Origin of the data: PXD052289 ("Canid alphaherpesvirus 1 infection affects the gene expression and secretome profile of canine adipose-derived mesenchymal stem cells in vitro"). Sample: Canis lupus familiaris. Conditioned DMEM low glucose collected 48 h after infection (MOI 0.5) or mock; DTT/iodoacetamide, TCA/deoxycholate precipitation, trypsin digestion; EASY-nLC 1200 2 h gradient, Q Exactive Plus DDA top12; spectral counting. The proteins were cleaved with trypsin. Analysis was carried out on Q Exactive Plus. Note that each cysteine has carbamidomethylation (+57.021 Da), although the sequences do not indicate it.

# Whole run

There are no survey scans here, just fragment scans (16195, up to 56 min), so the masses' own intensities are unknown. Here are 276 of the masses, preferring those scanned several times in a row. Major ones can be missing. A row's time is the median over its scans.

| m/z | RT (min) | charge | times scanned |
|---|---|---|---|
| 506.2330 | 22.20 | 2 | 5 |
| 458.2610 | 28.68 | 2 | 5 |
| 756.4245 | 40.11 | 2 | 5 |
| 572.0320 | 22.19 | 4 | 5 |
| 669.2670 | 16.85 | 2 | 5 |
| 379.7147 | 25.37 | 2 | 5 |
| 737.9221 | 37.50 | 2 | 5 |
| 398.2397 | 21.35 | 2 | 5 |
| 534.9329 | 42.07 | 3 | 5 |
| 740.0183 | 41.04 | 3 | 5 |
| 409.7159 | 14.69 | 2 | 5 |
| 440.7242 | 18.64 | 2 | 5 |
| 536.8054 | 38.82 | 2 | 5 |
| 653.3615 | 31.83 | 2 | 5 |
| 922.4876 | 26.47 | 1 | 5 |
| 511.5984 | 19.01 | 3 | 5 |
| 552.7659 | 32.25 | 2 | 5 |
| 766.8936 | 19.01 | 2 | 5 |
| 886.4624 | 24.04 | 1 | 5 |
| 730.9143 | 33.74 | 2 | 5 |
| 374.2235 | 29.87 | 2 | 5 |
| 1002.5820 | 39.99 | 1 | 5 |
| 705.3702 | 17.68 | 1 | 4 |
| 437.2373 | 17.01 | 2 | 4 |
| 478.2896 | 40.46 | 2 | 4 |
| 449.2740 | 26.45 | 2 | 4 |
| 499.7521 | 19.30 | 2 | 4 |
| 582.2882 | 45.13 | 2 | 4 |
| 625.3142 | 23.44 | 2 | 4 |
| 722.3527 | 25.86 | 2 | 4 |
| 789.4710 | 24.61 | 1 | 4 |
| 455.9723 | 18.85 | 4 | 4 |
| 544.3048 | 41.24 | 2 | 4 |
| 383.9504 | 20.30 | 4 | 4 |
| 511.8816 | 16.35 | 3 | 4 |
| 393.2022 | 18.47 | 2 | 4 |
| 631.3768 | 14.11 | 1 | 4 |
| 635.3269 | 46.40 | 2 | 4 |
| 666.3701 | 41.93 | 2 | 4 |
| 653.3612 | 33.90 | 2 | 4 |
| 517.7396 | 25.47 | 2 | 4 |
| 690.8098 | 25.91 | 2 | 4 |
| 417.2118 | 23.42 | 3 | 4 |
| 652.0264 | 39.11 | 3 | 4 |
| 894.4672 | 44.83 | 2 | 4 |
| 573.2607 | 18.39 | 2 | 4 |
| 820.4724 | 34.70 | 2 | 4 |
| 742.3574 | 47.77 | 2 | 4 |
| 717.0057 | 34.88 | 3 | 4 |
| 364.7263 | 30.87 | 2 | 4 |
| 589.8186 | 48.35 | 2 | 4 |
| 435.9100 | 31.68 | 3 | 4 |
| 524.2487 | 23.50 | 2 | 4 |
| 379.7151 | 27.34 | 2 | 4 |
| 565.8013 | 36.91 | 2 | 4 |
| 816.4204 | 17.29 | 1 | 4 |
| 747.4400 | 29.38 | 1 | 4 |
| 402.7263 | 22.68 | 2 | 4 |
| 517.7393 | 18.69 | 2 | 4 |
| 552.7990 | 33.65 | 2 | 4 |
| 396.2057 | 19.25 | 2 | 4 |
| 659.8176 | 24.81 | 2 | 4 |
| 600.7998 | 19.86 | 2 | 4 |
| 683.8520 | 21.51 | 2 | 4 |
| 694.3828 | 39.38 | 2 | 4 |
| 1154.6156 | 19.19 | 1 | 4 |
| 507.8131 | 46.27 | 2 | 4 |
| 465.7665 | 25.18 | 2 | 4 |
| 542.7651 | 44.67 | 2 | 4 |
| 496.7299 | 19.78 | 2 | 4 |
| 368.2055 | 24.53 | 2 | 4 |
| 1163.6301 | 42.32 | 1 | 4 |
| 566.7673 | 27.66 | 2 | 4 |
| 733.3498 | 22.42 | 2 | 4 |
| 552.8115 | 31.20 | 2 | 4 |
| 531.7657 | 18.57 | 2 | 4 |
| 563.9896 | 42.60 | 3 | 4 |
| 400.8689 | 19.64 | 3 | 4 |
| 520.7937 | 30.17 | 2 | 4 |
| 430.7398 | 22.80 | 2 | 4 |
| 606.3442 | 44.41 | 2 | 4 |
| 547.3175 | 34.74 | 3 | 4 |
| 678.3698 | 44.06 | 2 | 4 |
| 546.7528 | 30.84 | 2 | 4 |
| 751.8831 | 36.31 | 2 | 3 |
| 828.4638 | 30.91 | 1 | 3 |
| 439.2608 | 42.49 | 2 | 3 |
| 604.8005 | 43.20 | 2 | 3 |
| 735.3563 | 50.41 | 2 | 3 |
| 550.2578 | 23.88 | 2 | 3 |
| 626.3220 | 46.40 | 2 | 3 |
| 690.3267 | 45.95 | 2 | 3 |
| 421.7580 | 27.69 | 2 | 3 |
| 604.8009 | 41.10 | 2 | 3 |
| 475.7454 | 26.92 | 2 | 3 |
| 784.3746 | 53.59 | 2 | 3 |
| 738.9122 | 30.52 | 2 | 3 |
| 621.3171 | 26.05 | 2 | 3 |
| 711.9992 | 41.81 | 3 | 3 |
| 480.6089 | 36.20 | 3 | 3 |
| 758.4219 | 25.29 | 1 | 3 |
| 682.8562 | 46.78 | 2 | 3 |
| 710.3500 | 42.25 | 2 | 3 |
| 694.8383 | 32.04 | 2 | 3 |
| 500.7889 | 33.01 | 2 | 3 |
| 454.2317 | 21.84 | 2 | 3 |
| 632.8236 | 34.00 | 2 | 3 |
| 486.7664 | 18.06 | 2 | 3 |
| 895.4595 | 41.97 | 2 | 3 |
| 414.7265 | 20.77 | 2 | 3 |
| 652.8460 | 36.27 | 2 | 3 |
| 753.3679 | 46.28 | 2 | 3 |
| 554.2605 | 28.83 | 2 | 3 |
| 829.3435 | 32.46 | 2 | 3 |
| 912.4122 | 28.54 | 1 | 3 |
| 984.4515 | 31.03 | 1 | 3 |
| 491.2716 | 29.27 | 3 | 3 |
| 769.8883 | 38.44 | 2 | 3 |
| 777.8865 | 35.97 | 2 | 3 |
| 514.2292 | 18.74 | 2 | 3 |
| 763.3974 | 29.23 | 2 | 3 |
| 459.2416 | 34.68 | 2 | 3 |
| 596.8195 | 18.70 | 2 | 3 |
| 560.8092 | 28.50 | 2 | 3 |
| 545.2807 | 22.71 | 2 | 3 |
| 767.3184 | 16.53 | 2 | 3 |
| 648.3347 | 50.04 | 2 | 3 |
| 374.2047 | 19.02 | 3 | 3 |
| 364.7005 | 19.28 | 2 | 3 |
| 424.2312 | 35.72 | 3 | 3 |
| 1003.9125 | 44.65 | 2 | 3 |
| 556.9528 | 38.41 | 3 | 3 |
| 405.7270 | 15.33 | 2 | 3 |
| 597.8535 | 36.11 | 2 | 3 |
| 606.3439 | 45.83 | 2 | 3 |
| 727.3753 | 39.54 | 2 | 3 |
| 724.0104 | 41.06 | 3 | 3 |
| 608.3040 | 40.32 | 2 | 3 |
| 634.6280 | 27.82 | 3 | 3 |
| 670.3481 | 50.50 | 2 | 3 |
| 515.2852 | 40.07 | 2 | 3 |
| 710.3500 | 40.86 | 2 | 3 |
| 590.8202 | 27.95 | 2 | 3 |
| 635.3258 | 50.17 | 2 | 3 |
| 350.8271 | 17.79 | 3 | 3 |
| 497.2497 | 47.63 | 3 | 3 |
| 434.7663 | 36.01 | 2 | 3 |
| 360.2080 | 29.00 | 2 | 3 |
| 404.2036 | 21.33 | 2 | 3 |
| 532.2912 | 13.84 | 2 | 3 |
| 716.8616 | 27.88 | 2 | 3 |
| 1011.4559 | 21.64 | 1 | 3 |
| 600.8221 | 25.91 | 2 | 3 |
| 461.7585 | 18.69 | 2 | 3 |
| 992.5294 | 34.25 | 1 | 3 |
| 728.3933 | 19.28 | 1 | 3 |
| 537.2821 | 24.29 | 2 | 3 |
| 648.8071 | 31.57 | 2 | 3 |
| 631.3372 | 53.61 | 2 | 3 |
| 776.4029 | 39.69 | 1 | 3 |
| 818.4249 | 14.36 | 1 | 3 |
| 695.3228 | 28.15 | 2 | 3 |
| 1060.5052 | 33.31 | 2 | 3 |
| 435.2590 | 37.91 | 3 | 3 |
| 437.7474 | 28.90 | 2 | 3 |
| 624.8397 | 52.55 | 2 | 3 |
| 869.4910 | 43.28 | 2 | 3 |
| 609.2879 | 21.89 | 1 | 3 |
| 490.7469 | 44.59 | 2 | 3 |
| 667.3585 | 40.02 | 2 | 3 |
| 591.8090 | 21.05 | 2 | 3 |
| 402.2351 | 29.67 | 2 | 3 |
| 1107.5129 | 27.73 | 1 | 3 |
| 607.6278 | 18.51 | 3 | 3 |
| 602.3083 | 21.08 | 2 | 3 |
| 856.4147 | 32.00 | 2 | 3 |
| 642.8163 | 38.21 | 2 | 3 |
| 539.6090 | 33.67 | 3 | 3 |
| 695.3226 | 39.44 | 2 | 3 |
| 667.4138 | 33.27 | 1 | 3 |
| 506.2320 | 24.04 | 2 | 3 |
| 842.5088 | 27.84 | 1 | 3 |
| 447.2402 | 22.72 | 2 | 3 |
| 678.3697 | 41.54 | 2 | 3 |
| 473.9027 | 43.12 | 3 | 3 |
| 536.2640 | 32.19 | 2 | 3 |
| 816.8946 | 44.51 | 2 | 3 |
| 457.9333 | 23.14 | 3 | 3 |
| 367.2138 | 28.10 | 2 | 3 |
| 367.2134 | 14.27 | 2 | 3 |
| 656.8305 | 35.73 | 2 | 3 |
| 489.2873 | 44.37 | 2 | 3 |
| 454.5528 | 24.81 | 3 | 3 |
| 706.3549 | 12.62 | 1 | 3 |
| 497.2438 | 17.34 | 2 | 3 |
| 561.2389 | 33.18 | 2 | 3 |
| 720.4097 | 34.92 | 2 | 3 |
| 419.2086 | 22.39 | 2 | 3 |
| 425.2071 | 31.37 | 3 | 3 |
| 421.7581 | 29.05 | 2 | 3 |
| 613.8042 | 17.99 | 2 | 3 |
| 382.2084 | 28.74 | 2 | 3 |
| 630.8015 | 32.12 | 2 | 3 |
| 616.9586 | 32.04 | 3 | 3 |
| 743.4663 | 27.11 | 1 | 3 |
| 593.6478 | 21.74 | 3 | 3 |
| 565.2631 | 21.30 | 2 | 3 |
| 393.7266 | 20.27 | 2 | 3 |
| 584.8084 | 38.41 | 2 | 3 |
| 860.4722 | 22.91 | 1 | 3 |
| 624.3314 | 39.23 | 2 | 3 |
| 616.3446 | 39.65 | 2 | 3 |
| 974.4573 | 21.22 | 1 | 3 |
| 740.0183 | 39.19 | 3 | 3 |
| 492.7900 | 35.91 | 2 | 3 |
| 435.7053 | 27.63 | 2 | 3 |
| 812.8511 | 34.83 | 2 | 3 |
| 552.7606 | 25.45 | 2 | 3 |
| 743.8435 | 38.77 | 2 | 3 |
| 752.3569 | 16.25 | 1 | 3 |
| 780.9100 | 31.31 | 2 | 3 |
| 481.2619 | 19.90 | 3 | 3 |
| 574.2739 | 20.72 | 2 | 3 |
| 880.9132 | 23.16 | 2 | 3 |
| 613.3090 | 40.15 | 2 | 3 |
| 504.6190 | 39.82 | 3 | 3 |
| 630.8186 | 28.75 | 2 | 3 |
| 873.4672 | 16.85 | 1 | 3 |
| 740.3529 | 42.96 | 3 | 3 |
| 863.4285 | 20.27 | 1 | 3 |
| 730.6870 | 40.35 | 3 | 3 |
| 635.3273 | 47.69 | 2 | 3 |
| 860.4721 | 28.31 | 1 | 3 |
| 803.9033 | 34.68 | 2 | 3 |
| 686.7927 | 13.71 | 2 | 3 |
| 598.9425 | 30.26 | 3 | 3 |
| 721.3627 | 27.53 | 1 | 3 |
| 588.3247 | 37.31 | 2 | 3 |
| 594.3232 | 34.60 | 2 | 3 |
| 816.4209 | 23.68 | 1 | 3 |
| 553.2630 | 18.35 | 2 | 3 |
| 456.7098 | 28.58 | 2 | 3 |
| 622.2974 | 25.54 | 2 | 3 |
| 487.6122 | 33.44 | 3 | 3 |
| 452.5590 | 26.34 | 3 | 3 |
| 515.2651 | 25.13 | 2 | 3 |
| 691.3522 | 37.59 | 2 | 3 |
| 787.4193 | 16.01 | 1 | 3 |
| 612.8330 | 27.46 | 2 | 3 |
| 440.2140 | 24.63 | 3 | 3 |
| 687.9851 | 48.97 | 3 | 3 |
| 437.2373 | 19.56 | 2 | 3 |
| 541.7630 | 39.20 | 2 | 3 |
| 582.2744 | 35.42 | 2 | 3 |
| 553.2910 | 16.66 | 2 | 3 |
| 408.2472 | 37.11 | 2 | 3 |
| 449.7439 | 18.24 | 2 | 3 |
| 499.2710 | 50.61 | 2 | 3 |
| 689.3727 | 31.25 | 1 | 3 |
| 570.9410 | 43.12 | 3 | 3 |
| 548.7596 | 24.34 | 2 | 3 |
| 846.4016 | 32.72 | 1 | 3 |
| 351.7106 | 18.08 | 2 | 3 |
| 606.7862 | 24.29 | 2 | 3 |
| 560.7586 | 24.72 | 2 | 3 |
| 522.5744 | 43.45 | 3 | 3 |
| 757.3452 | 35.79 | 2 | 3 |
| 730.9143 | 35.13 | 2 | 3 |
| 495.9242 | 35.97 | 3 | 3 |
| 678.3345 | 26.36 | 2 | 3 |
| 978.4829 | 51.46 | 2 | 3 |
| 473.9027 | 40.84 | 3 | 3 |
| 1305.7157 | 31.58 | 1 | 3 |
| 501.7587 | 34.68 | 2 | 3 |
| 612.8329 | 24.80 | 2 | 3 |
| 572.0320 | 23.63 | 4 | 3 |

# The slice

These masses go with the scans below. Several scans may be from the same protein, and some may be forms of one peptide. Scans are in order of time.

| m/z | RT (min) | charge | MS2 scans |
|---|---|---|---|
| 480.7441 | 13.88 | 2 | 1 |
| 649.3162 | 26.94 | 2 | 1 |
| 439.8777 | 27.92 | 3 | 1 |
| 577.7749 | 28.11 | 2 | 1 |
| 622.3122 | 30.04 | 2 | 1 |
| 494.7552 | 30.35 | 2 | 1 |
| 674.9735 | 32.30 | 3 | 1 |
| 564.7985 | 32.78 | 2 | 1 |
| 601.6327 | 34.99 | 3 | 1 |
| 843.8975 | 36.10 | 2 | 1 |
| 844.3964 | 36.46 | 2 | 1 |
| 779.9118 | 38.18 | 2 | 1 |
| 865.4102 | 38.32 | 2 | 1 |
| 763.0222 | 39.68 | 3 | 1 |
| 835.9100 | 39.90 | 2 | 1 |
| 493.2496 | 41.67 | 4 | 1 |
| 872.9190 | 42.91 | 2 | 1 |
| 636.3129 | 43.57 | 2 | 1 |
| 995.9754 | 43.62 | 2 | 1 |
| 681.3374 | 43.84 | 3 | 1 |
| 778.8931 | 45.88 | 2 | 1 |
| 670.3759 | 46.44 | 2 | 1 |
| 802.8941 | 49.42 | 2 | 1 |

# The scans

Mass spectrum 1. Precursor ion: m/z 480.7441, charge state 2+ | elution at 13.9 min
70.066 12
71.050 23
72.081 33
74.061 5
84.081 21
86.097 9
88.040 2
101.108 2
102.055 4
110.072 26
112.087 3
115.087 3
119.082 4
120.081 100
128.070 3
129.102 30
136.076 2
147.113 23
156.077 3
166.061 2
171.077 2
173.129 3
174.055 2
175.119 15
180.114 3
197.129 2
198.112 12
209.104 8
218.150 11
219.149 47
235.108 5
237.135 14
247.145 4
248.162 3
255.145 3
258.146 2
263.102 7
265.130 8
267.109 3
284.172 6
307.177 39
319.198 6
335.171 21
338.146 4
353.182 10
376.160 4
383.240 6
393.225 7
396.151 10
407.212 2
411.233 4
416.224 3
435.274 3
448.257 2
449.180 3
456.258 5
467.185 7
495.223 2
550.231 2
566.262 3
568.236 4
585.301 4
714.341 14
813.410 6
Proposed peptide: FVEEHATK
Probability: 99%
Protein: Protein disulfide-isomerase A4 (PDIA4, A0A8I3RYV6)
Peak assignments:
72.081: Imm-V
74.061: Imm-T
84.081: Imm-K-NH3
101.108: Imm-K
102.055: Imm-E
110.072: Imm-H
120.081: Imm-F
129.102: y1-H2O
147.113: y1
209.104: internal HA
219.149: a2
247.145: b2
248.162: y2
267.109: internal EH
319.198: y3
338.146: internal EHA
396.151: internal EEH
407.212: y7++
456.258: y4
495.223: internal VEEH
585.301: y5
714.341: y6
813.410: y7

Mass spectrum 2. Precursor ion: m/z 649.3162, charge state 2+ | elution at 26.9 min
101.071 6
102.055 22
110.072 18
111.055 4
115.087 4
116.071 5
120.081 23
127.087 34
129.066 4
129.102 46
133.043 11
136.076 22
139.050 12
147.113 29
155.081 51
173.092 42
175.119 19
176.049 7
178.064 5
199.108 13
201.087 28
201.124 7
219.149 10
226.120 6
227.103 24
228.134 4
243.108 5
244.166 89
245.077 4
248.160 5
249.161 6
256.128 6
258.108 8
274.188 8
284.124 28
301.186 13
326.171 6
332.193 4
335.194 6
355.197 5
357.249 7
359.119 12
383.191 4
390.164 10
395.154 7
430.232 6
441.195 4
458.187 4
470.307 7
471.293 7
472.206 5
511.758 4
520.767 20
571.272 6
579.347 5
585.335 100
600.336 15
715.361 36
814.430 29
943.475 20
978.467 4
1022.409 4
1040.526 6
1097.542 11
Proposed peptide: AEGPEVDENLPK
Probability: 99%
Protein: AHNAK nucleoprotein (AHNAK, A0A8C0MJ24)
Peak assignments:
102.055: Imm-E
129.102: y1-H2O
147.113: y1
173.092: a2
201.087: b2
244.166: y2
258.108: b3
284.124: internal EGP
326.171: internal PEV
357.249: y3
359.119: internal DEN
383.191: internal GPEV
441.195: internal PEVD
458.187: internal VDEN
471.293: y4
472.206: internal DENL
511.758: y9-H2O++
520.767: y9++
600.336: y5
715.361: y6
814.430: y7
943.475: y8
1040.526: y9
1097.542: y10

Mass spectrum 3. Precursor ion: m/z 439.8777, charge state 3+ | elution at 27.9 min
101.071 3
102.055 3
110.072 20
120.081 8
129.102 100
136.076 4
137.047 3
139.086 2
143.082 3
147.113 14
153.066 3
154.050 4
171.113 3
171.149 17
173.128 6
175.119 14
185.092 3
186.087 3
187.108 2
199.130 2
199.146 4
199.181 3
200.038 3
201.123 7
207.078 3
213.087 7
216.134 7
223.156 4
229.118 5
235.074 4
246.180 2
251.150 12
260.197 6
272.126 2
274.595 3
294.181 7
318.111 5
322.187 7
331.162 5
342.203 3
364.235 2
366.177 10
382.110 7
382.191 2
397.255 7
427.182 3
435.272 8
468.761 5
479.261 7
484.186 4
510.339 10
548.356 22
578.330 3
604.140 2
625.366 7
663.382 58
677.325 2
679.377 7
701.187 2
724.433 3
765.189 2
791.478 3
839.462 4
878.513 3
Proposed peptide: M(ox)SM(ox)PDVDLHLK
Probability: 99%
Protein: AHNAK nucleoprotein (AHNAK, A0A8C0MJ24)
Peak assignments:
110.072: Imm-H
129.102: y1-H2O
147.113: y1
199.130: y3++
207.078: a2
235.074: b2
260.197: y2
318.111: b3-CH4SO
382.110: b3
397.255: y3
468.761: y8++
510.339: y4
625.366: y5
724.433: y6
839.462: y7

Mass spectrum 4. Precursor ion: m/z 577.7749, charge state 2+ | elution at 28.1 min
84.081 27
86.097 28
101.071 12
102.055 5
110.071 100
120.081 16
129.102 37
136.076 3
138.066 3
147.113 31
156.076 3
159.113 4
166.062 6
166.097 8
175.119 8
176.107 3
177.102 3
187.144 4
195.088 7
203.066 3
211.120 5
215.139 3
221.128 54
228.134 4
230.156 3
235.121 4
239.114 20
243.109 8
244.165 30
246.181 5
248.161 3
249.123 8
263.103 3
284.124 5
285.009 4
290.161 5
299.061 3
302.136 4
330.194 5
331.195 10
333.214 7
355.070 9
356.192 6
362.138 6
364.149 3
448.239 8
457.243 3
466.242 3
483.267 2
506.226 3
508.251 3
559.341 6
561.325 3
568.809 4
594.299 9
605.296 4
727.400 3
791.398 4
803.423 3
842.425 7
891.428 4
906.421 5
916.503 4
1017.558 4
Proposed peptide: TFDSVVM(ox)DPK
Probability: 99%
Protein: Protein disulfide-isomerase A4 (PDIA4, A0A8I3RYV6)
Peak assignments:
84.081: Imm-K-NH3
120.081: Imm-F
129.102: y1-H2O
147.113: y1
221.128: a2
244.165: y2
249.123: b2
284.124: internal DSV-H2O
302.136: internal DSV
362.138: internal VM(ox)D
364.149: b3
506.226: y4
605.296: y5
727.400: y7-CH4SO
791.398: y7
842.425: y8-CH4SO
906.421: y8

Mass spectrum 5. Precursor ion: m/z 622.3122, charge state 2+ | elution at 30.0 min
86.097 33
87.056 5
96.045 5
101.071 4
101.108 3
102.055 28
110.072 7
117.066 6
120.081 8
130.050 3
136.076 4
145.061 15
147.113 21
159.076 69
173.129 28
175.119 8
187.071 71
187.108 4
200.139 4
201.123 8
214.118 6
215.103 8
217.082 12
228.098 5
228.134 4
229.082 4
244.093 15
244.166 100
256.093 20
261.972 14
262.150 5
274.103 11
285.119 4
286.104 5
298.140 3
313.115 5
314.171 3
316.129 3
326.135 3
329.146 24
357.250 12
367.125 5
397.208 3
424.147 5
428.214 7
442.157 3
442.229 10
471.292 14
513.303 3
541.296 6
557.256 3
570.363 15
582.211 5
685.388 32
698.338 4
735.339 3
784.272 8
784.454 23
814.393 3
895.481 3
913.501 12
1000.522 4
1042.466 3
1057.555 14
Proposed peptide: GEGSEVDVNLPK
Probability: 99%
Protein: AHNAK nucleoprotein (AHNAK, A0A8C0MJ24)
Peak assignments:
86.097: Imm-L/I
87.056: Imm-N
101.108: Imm-K
102.055: Imm-E
117.066: internal GS-CO
145.061: internal GS
147.113: y1
159.076: a2
187.071: b2
187.108: internal VD-CO
200.139: internal NL-CO
214.118: internal VN
215.103: internal VD
217.082: internal SE
228.134: internal NL
244.093: b3
244.166: y2
256.093: internal EGS-H2O
274.103: internal EGS
313.115: b4-H2O
314.171: internal VDV
329.146: internal DVN
357.250: y3
428.214: internal VDVN
442.157: b5-H2O
442.229: internal DVNL
471.292: y4
570.363: y5
685.388: y6
784.454: y7
895.481: y8-H2O
913.501: y8
1000.522: y9
1057.555: y10

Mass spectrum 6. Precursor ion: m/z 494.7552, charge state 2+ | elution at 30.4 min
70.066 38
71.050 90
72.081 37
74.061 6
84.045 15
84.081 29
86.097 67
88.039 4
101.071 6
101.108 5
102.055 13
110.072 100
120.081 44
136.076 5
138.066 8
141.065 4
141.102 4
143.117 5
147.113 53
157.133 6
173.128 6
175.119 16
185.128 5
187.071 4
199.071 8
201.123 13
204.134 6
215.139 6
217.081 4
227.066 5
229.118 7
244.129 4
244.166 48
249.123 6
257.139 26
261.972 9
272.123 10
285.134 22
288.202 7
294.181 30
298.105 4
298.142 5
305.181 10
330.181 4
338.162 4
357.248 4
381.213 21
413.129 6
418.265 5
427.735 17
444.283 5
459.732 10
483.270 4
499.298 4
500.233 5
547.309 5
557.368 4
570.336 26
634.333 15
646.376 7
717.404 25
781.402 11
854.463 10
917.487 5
Proposed peptide: EDADLSLPK via the M+1 peak
Probability: 99%
Protein: AHNAK nucleoprotein (AHNAK, A0A8C0MJ24)
Peak assignments:
70.066: Imm-P
84.045: Imm-E-H2O
84.081: Imm-K-NH3
86.097: Imm-L/I
88.039: Imm-D
101.108: Imm-K
102.055: a1
147.113: y1
217.081: a2
227.066: b2-H2O
244.166: y2
298.105: b3-H2O
357.248: y3
413.129: b4-H2O
444.283: y4
557.368: y5

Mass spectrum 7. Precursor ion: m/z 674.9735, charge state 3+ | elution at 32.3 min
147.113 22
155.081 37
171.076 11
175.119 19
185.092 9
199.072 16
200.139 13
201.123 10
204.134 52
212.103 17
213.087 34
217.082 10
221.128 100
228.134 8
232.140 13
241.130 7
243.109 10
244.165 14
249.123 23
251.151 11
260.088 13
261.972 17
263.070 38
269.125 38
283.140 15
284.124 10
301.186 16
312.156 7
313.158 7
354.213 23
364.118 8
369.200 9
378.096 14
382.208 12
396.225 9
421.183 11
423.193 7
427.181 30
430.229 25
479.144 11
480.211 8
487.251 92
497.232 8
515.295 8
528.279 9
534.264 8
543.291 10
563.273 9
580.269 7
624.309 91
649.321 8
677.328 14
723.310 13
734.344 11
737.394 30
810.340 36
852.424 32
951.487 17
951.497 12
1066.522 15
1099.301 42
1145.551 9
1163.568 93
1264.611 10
Proposed peptide: GPNLDM(ox)DTPDVDIHGPEGK
Probability: 99%
Protein: AHNAK nucleoprotein (AHNAK, A0A8C0MJ24)
Peak assignments:
147.113: y1
155.081: b2
185.092: internal PD-CO
199.072: internal DT-H2O
200.139: internal NL-CO
204.134: y2
212.103: internal PN
213.087: internal PD
217.082: internal DT
228.134: internal NL
241.130: a3
251.151: internal IH
263.070: internal DM(ox)
269.125: b3
284.124: internal GPE
312.156: internal PDV
354.213: a4
364.118: internal M(ox)DT
369.200: y7++
378.096: internal DM(ox)D
382.208: b4
421.183: internal HGPE
427.181: internal PDVD
430.229: y4
479.144: internal DM(ox)DT
480.211: b5-NH3
487.251: y5
497.232: b5
580.269: b6-CH4SO
624.309: y6
677.328: internal PDVDIH
737.394: y7
852.424: y8
951.487: y9
1066.522: y10
1145.551: y11-H2O
1163.568: y11
1264.611: y12

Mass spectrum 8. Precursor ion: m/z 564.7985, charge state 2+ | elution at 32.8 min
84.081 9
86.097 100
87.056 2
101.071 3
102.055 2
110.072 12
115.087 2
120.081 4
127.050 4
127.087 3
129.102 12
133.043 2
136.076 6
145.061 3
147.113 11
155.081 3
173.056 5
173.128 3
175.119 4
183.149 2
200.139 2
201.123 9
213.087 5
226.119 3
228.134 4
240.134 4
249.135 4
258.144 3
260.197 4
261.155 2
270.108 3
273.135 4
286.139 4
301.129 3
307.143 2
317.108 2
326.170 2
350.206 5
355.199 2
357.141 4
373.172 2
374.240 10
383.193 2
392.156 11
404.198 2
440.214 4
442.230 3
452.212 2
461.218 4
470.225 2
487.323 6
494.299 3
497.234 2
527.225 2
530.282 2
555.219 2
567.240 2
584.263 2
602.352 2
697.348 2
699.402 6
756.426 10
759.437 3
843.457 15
Proposed peptide: GDISGPDINIK
Probability: 99%
Protein: AHNAK nucleoprotein (AHNAK, A0A8C0MJ24)
Peak assignments:
84.081: Imm-K-NH3
86.097: Imm-L/I
87.056: Imm-N
127.087: internal GP-CO
129.102: y1-H2O
145.061: a2
147.113: y1
155.081: internal GP
173.056: b2
173.128: internal IS-CO
200.139: internal IN-CO
201.123: internal IS
213.087: internal PD
228.134: internal IN
258.144: a3
260.197: y2
270.108: internal GPD
286.139: b3
326.170: internal PDI
350.206: y6++
355.199: internal ISGP
357.141: internal SGPD
373.172: b4
374.240: y3
383.193: internal GPDI
440.214: internal PDIN
487.323: y4
602.352: y5
699.402: y6
756.426: y7
843.457: y8

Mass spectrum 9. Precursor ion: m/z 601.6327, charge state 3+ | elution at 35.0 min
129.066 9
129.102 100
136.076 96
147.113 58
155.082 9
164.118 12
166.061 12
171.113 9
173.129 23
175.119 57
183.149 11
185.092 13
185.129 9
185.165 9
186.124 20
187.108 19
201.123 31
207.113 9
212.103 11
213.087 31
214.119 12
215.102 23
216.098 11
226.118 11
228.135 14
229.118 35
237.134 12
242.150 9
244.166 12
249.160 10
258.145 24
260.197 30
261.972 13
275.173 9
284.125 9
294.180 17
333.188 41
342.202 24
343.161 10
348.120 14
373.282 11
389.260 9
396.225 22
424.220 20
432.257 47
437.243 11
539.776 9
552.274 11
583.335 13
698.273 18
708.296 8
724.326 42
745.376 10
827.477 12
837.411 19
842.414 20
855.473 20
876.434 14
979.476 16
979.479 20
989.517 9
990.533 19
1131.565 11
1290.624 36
Proposed peptide: VDINAPDVHGSDWHLK
Probability: 99%
Protein: AHNAK nucleoprotein (AHNAK, A0A8C0MJ24)
Peak assignments:
129.102: y1-H2O
147.113: y1
187.108: a2
215.102: b2
260.197: y2
424.220: b4-H2O
539.776: y9++
583.335: y4
842.414: y7
979.476: y8
1290.624: y11

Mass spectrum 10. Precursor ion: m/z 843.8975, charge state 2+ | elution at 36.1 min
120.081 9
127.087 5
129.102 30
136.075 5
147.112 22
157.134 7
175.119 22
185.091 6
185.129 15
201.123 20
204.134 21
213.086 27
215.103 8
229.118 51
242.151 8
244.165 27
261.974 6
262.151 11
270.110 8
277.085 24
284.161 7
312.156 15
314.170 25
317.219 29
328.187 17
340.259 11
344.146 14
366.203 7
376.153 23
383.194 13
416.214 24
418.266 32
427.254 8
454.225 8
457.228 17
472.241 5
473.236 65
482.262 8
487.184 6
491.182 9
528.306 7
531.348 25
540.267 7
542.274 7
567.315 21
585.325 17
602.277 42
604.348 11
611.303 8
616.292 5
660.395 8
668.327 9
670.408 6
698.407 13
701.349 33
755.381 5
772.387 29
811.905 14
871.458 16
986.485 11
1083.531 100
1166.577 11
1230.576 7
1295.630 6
Proposed peptide: LDVEM(ox)PDVAVEGPDGK
Probability: 99%
Protein: AHNAK nucleoprotein (AHNAK, A0A8C0MJ24)
Peak assignments:
129.102: y1-H2O
147.112: y1
185.091: internal PD-CO
201.123: a2
204.134: y2
213.086: internal PD
215.103: internal DV
229.118: b2
270.110: internal GPD
277.085: internal EM(ox)
312.156: internal PDV
328.187: b3
344.146: internal DVE
376.153: internal VEM(ox)
383.194: internal PDVA
416.214: y4
457.228: b4
473.236: y5
482.262: internal PDVAV
491.182: internal DVEM(ox)
540.267: b5-CH4SO
542.274: y11++
602.277: y6
611.303: internal PDVAVE
701.349: y7
772.387: y8
811.905: p-CH4SO++
871.458: y9
986.485: y10
1083.531: y11
1166.577: y12-CH4SO
1230.576: y12

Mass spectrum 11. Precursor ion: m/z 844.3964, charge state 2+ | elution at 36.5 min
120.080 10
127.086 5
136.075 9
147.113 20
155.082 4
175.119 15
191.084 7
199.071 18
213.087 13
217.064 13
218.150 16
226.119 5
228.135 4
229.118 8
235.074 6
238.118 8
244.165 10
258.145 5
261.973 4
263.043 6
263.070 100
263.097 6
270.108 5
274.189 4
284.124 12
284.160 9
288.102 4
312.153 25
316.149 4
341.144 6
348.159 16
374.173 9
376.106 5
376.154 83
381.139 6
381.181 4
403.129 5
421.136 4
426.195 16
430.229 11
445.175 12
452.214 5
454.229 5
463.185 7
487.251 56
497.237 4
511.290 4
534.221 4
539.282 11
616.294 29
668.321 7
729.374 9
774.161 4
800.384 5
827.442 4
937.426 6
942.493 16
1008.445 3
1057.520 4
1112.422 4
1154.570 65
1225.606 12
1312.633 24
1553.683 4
Proposed peptide: M(ox)DISAPDVNIEGPDAK
Probability: 99%
Protein: AHNAK nucleoprotein (AHNAK, A0A8C0MJ24)
Peak assignments:
127.086: internal GP-CO
147.113: y1
155.082: internal GP
199.071: b2-CH4SO
213.087: internal PD
218.150: y2
228.135: internal NI
229.118: internal DI
235.074: a2
263.070: b2
270.108: internal GPD
284.124: internal APD
312.153: b3-CH4SO
316.149: y3-NH3
341.144: internal GPDA
348.159: a3
376.154: b3
426.195: internal PDVN
430.229: y4
445.175: b4-H2O
463.185: b4
487.251: y5
534.221: b5
539.282: internal PDVNI
616.294: y6
668.321: internal PDVNIE
729.374: y7
942.493: y9
1057.520: y10
1154.570: y11
1225.606: y12
1312.633: y13

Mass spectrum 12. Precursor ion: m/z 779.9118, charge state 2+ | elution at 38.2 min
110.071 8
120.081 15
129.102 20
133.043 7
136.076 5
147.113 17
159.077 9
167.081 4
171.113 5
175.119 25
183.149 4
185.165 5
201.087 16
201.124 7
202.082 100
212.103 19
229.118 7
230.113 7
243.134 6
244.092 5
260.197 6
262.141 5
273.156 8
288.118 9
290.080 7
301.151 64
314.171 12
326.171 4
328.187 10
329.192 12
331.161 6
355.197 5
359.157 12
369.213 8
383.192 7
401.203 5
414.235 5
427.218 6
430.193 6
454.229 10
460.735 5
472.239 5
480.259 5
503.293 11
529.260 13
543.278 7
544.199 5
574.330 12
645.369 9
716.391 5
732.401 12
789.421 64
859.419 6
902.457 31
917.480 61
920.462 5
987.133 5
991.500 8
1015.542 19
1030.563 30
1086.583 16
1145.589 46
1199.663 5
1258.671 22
Proposed peptide: SNVLDIQGSAAGSAIR
Probability: 99%
Protein: Protein disulfide-isomerase A4 (PDIA4, A0A8I3RYV6)
Peak assignments:
159.077: internal SA
175.119: y1
201.124: internal LD-CO
202.082: b2
212.103: internal SAA-H2O
229.118: internal LD
230.113: internal SAA
273.156: a3
301.151: b3
328.187: internal VLD
414.235: b4
503.293: y5
529.260: b5
574.330: y6
645.369: y7
732.401: y8
789.421: y9
917.480: y10
1030.563: y11
1145.589: y12
1258.671: y13

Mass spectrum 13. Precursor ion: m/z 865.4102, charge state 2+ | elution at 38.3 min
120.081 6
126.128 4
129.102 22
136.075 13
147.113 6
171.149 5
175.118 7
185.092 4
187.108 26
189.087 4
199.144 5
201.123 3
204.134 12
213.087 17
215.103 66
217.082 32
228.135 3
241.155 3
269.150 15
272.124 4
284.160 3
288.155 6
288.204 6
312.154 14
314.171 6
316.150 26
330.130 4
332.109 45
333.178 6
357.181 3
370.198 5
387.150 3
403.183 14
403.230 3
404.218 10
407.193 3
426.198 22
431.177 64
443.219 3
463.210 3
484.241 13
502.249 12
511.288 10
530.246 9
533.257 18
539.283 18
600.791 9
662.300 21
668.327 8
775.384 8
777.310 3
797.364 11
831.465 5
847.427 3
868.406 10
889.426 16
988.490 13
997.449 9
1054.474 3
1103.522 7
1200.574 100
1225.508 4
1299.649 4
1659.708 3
Proposed peptide: VDTDVPDVNIEEAEGK
Probability: 99%
Protein: AHNAK nucleoprotein (AHNAK, A0A8C0MJ24)
Peak assignments:
129.102: y1-H2O
147.113: y1
185.092: internal PD-CO
187.108: a2
189.087: internal DT-CO
204.134: y2
213.087: internal PD
215.103: b2
217.082: internal DT
228.135: internal NI
288.155: a3
312.154: internal DVP
316.150: b3
330.130: internal EEA
332.109: internal DTD
333.178: y3
387.150: internal EAEG
403.183: a4
404.218: y4
426.198: internal PDVN
431.177: b4
502.249: a5
530.246: b5
533.257: y5
539.283: internal PDVNI
600.791: y11++
662.300: y6
668.327: internal PDVNIE
775.384: y7
889.426: y8
988.490: y9
1103.522: y10
1200.574: y11
1299.649: y12

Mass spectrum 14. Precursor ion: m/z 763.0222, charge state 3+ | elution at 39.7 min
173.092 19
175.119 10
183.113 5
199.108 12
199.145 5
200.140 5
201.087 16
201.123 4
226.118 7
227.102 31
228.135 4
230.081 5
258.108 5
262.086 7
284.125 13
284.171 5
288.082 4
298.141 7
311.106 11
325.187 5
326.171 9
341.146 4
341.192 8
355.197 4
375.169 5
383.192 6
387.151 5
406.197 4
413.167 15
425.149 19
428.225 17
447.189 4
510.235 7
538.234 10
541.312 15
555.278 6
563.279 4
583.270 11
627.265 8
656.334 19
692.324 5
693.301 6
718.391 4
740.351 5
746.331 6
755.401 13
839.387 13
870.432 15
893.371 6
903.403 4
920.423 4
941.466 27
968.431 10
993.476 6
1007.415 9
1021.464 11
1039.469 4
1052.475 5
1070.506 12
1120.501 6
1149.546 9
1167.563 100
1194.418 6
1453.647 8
Proposed peptide: AEGPEVYM(ox)NLPEADVDISGHK
Probability: 99%
Protein: AHNAK nucleoprotein (AHNAK, A0A8C0MJ24)
Peak assignments:
173.092: a2
183.113: internal IS-H2O
199.108: internal PE-CO
200.140: internal NL-CO
201.087: b2
201.123: internal IS
227.102: internal PE
228.135: internal NL
258.108: b3
262.086: internal M(ox)N
284.125: internal EGP
284.171: y2
298.141: internal PEA
311.106: internal YM(ox)
325.187: internal NLP
326.171: internal PEV
341.192: y3
375.169: internal M(ox)NL
383.192: internal GPEV
413.167: internal EGPE
425.149: internal YM(ox)N
428.225: y4
538.234: internal YM(ox)NL
541.312: y5
555.278: a6
583.270: b6
627.265: internal PEADVD
656.334: y6
746.331: b7
755.401: y7
870.432: y8
893.371: b8
941.466: y9
1007.415: b9
1070.506: y10
1120.501: b10
1149.546: y11-H2O
1167.563: y11

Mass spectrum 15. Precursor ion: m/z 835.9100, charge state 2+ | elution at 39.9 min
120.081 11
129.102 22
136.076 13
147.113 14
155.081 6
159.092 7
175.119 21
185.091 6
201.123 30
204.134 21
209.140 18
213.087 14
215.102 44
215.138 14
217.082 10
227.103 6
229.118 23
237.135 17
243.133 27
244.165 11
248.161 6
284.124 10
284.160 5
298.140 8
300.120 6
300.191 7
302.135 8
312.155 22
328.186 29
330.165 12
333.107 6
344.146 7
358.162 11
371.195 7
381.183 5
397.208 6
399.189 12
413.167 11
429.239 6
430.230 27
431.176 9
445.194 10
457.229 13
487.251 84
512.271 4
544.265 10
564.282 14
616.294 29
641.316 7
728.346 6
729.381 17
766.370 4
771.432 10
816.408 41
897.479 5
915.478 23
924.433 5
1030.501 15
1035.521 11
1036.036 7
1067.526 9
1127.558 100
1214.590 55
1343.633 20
Proposed peptide: VDIESPDVSLEGPEGK
Probability: 99%
Protein: AHNAK nucleoprotein (AHNAK, A0A8C0MJ24)
Peak assignments:
129.102: y1-H2O
147.113: y1
155.081: internal GP
185.091: internal SP
201.123: internal SL
204.134: y2
213.087: internal PD
215.102: b2
215.138: internal IE-CO
217.082: internal ES
227.103: internal PE
229.118: internal DI
243.133: internal IE
284.124: internal EGP
300.120: internal SPD
300.191: a3
302.135: internal DVS
312.155: internal PDV
328.186: b3
330.165: internal IES
358.162: internal DIE
397.208: internal LEGP
399.189: internal SPDV
413.167: internal EGPE
430.230: y4
445.194: internal DIES
457.229: b4
487.251: y5
512.271: internal PDVSL
544.265: b5
564.282: y11++
616.294: y6
641.316: b6
729.381: y7
816.408: y8
915.478: y9
924.433: b9-H2O
1030.501: y10
1127.558: y11
1214.590: y12
1343.633: y13

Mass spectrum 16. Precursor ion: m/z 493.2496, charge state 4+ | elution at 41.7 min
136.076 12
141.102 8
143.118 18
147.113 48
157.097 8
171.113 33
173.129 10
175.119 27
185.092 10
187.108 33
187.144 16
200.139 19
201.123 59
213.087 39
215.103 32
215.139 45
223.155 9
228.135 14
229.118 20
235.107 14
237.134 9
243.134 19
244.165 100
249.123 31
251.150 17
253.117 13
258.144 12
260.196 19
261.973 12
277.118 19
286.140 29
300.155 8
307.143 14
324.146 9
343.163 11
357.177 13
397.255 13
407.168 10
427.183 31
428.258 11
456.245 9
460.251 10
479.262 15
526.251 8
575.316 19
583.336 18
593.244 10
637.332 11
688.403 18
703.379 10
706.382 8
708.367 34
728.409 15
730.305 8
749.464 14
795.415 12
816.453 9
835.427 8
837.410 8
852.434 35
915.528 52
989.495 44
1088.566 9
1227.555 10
Proposed peptide: VDIGAPDVDVHGPDWHLK
Probability: 99%
Protein: AHNAK nucleoprotein (AHNAK, A0A8C0MJ24)
Peak assignments:
147.113: y1
187.108: a2
215.103: b2
260.196: y2
286.140: internal DIG
357.177: internal DIGA
397.255: y3
407.168: internal HGPD
427.183: internal PDVD
456.245: b5
526.251: internal PDVDV
583.336: y4
795.415: y6
852.434: y7
989.495: y8
1088.566: y9

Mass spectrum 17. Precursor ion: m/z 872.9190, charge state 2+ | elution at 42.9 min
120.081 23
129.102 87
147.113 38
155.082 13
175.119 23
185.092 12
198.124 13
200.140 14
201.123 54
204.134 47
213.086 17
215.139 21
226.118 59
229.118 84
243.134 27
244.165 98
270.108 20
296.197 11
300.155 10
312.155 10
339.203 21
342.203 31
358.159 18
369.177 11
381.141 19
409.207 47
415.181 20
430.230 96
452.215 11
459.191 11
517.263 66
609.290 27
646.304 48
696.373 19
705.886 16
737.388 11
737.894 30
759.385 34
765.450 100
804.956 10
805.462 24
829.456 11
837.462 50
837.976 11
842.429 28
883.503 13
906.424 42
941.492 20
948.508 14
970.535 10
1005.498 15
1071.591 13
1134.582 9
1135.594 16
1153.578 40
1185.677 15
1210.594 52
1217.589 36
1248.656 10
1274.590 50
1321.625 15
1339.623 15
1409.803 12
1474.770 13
Proposed peptide: LDIEGPDVM(ox)IESPEGK
Probability: 99%
Protein: AHNAK nucleoprotein (AHNAK, A0A8C0MJ24)
Peak assignments:
129.102: y1-H2O
147.113: y1
201.123: a2
204.134: y2
229.118: b2
270.108: internal GPD
300.155: internal IEG
312.155: internal PDV
342.203: b3
358.159: internal DIE
369.177: internal GPDV
415.181: internal DIEG
430.230: y4
459.191: internal PDVM(ox)
517.263: y5
609.290: y11++
646.304: y6
759.385: y7
842.429: y8-CH4SO
906.424: y8
941.492: y9-CH4SO
1005.498: y9
1153.578: y11-CH4SO
1210.594: y12-CH4SO
1274.590: y12

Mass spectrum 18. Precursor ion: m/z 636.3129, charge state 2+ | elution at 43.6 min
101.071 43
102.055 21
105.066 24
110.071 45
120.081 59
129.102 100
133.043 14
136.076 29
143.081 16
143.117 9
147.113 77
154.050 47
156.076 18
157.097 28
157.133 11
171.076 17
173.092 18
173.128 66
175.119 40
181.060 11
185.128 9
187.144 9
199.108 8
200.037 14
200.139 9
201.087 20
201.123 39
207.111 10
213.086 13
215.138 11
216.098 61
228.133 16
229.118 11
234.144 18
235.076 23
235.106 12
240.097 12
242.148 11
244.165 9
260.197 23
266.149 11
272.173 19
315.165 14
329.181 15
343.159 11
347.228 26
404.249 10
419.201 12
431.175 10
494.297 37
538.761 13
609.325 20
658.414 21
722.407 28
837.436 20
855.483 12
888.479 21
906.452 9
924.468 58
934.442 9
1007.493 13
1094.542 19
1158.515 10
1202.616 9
Proposed peptide: ISM(ox)SDLDFSLK
Probability: 99%
Protein: AHNAK nucleoprotein (AHNAK, A0A8C0MJ24)
Peak assignments:
120.081: Imm-F
129.102: y1-H2O
147.113: y1
173.128: a2
201.123: b2
260.197: y2
347.228: y3
431.175: internal SDLD
494.297: y4
609.325: y5
722.407: y6
837.436: y7
906.452: y8-H2O
924.468: y8
1094.542: y10-CH4SO

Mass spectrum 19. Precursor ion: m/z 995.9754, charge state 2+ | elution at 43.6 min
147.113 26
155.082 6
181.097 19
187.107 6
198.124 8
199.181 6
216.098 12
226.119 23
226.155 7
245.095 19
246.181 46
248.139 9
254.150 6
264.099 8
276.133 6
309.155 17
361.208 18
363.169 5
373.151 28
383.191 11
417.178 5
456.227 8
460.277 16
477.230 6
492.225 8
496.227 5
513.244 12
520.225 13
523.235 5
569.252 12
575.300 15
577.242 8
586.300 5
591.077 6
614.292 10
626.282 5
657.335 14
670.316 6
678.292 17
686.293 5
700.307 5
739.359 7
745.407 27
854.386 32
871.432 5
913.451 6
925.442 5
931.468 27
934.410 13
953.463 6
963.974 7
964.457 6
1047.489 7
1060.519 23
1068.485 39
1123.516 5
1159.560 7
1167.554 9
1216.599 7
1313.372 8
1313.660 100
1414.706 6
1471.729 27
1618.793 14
Proposed peptide: M(ox)PQFGTPGVEGEGLDVDVK
Probability: 99%
Protein: AHNAK nucleoprotein (AHNAK, A0A8C0MJ24)
Peak assignments:
147.113: y1
155.082: internal PG
181.097: b2-CH4SO
198.124: internal PQ-CO
226.119: internal PQ
245.095: b2
246.181: y2
248.139: internal QF-CO
254.150: internal PGV
276.133: internal QF
309.155: b3-CH4SO
361.208: y3
373.151: b3
383.191: internal PGVE
456.227: b4-CH4SO
460.277: y4
492.225: a4
513.244: b5-CH4SO
520.225: b4
575.300: y5
577.242: b5
614.292: b6-CH4SO
657.335: y13++
678.292: b6
745.407: y7
913.451: y9-H2O
931.468: y9
963.974: p-CH4SO++
1060.519: y10
1216.599: y12
1313.660: y13
1414.706: y14
1471.729: y15
1618.793: y16

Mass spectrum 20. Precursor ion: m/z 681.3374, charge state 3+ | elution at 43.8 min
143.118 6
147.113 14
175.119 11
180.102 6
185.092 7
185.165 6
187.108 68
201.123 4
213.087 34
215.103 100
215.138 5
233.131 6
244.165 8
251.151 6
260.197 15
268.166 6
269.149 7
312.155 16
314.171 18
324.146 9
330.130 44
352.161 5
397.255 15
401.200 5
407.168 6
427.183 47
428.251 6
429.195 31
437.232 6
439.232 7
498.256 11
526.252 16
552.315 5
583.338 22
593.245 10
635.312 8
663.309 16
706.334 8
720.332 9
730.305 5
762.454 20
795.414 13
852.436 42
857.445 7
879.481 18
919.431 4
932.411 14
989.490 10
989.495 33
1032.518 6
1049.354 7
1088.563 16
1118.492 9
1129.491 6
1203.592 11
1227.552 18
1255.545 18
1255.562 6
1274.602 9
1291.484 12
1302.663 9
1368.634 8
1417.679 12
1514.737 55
Proposed peptide: VDVDVPDVDVHGPDWHLK
Probability: 99%
Protein: AHNAK nucleoprotein (AHNAK, A0A8C0MJ24)
Peak assignments:
147.113: y1
185.092: internal PD-CO
187.108: a2
213.087: internal PD
215.103: b2
251.151: internal HL
260.197: y2
312.155: internal DVP
314.171: b3
324.146: internal WH
330.130: internal DVD
352.161: internal DVH
397.255: y3
401.200: a4
407.168: internal HGPD
427.183: internal DVPD
429.195: b4
437.232: internal WHL
526.252: internal PDVDV
583.338: y4
663.309: internal PDVDVH
795.414: y6
852.436: y7
989.495: y8
1088.563: y9
1203.592: y10
1302.663: y11
1417.679: y12
1514.737: y13

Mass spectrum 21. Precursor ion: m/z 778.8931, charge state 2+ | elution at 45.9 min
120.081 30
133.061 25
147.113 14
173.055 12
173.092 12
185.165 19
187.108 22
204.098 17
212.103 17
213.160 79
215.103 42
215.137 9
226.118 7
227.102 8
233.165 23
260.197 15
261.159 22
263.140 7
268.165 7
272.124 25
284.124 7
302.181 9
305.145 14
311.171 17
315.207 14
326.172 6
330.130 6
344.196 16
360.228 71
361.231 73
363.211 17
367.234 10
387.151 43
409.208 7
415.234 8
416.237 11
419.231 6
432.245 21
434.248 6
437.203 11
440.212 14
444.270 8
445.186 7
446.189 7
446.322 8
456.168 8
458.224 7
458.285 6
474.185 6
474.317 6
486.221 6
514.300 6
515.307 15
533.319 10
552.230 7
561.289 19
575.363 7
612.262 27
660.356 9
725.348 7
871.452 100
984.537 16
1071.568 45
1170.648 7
Proposed peptide: GDVDVSLPNVEGDLK
Probability: 99%
Protein: AHNAK nucleoprotein (AHNAK, A0A8C0MJ24)
Peak assignments:
147.113: y1
173.055: b2
260.197: y2
272.124: b3
311.171: internal PNV
330.130: internal DVD
387.151: b4
432.245: y4
440.212: internal PNVE
458.224: a5
486.221: b5
561.289: y5
612.262: internal PNVEGD
660.356: y6
871.452: y8
984.537: y9
1071.568: y10

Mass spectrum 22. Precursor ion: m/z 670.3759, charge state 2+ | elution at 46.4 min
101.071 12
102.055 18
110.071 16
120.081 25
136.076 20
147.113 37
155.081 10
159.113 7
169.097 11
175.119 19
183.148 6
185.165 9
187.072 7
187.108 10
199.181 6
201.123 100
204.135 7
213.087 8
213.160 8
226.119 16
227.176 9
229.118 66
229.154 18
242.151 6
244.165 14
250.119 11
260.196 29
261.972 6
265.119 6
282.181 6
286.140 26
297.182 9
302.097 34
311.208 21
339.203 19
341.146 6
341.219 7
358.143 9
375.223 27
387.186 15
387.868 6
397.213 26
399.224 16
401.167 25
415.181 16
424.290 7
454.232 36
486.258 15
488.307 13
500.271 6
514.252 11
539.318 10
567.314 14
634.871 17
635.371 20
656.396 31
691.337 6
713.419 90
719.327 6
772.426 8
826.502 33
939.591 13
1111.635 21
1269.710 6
Proposed peptide: VEGDLIGPAIDIK
Probability: 99%
Protein: AHNAK nucleoprotein (AHNAK, A0A8C0MJ24)
Peak assignments:
102.055: Imm-E
147.113: y1
155.081: internal GP
169.097: internal PA
187.072: internal EG
199.181: internal LI-CO
201.123: a2
226.119: internal GPA
227.176: internal LI
229.118: b2
260.196: y2
282.181: internal PAI
286.140: b3
302.097: internal EGD
339.203: internal IGPA
375.223: y3
399.224: internal GDLI
401.167: b4
415.181: internal EGDL
486.258: a5
488.307: y4
514.252: b5
656.396: y6
713.419: y7
826.502: y8
939.591: y9
1111.635: y11

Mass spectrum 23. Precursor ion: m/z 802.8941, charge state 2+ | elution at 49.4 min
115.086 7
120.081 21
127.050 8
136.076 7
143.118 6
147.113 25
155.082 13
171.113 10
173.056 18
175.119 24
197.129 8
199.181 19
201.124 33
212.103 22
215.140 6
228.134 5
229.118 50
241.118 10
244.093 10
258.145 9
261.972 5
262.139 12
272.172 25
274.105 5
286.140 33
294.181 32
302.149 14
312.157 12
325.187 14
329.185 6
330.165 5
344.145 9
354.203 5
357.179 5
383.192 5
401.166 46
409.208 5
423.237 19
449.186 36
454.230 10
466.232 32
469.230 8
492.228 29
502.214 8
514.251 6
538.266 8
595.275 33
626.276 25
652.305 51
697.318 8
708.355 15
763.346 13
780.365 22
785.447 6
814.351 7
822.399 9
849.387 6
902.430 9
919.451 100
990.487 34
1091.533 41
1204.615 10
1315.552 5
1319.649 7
Proposed peptide: GDLDLTAPNLEGDFK
Probability: 99%
Protein: AHNAK nucleoprotein (AHNAK, A0A8C0MJ24)
Peak assignments:
120.081: Imm-F
147.113: y1
173.056: b2
197.129: internal LT-H2O
201.124: internal DL-CO
212.103: internal PN
215.140: internal LT
228.134: internal NL
229.118: internal DL
258.145: a3
286.140: b3
294.181: y2
312.157: internal DLT-H2O
325.187: internal PNL
330.165: internal DLT
344.145: internal DLD
357.179: internal NLE
401.166: b4
409.208: y3
454.230: internal PNLE
466.232: y4
514.251: b5
595.275: y5
626.276: internal PNLEGD
708.355: y6
822.399: y7
902.430: y8-NH3
919.451: y8
990.487: y9
1091.533: y10
1204.615: y11
1319.649: y12

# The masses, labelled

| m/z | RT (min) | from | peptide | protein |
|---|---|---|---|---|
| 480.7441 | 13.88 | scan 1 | FVEEHATK | PDIA4 |
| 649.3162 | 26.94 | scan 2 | AEGPEVDENLPK | AHNAK |
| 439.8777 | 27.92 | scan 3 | M(ox)SM(ox)PDVDLHLK | AHNAK |
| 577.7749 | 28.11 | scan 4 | TFDSVVM(ox)DPK | PDIA4 |
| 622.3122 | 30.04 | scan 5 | GEGSEVDVNLPK | AHNAK |
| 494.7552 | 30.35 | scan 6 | EDADLSLPK via the M+1 peak | AHNAK |
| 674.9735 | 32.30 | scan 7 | GPNLDM(ox)DTPDVDIHGPEGK | AHNAK |
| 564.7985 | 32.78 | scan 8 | GDISGPDINIK | AHNAK |
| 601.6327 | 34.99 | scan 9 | VDINAPDVHGSDWHLK | AHNAK |
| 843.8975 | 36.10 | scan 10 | LDVEM(ox)PDVAVEGPDGK | AHNAK |
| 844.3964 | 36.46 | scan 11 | M(ox)DISAPDVNIEGPDAK | AHNAK |
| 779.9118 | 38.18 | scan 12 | SNVLDIQGSAAGSAIR | PDIA4 |
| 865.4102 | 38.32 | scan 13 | VDTDVPDVNIEEAEGK | AHNAK |
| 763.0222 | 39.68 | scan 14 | AEGPEVYM(ox)NLPEADVDISGHK | AHNAK |
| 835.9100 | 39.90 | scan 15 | VDIESPDVSLEGPEGK | AHNAK |
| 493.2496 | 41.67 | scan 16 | VDIGAPDVDVHGPDWHLK | AHNAK |
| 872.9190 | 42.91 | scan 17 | LDIEGPDVM(ox)IESPEGK | AHNAK |
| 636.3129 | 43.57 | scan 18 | ISM(ox)SDLDFSLK | AHNAK |
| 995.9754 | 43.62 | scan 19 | M(ox)PQFGTPGVEGEGLDVDVK | AHNAK |
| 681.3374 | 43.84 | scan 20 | VDVDVPDVDVHGPDWHLK | AHNAK |
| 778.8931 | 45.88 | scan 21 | GDVDVSLPNVEGDLK | AHNAK |
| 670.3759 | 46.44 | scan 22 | VEGDLIGPAIDIK | AHNAK |
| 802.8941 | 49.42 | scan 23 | GDLDLTAPNLEGDFK | AHNAK |

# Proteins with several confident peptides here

- Scans 1, 4 and 12: 3 peptides of Protein disulfide-isomerase A4 (PDIA4, A0A8I3RYV6). These scans cover residues 362-377, 525-534 and 621-628 of its 636 residues.
- Scans 2, 3, 5, 6, 7, 8, 9, 10, 11, 13, 14, 15, 16, 17, 18, 19, 20, 21, 22 and 23: 20 peptides of AHNAK nucleoprotein (AHNAK, A0A8C0MJ24). These scans cover residues 632-650, 763-783, 912-927, 1154-1169, 1187-1197, 1228-1245, 1356-1373, 2601-2616, 2670-2680, 2744-2759, 2775-2786, 3101-3115, 3287-3298, 3553-3567, 3818-3830, 3962-3977, 4507-4517, 4597-4605, 4679-4697 and 5059-5074 of its 6134 residues.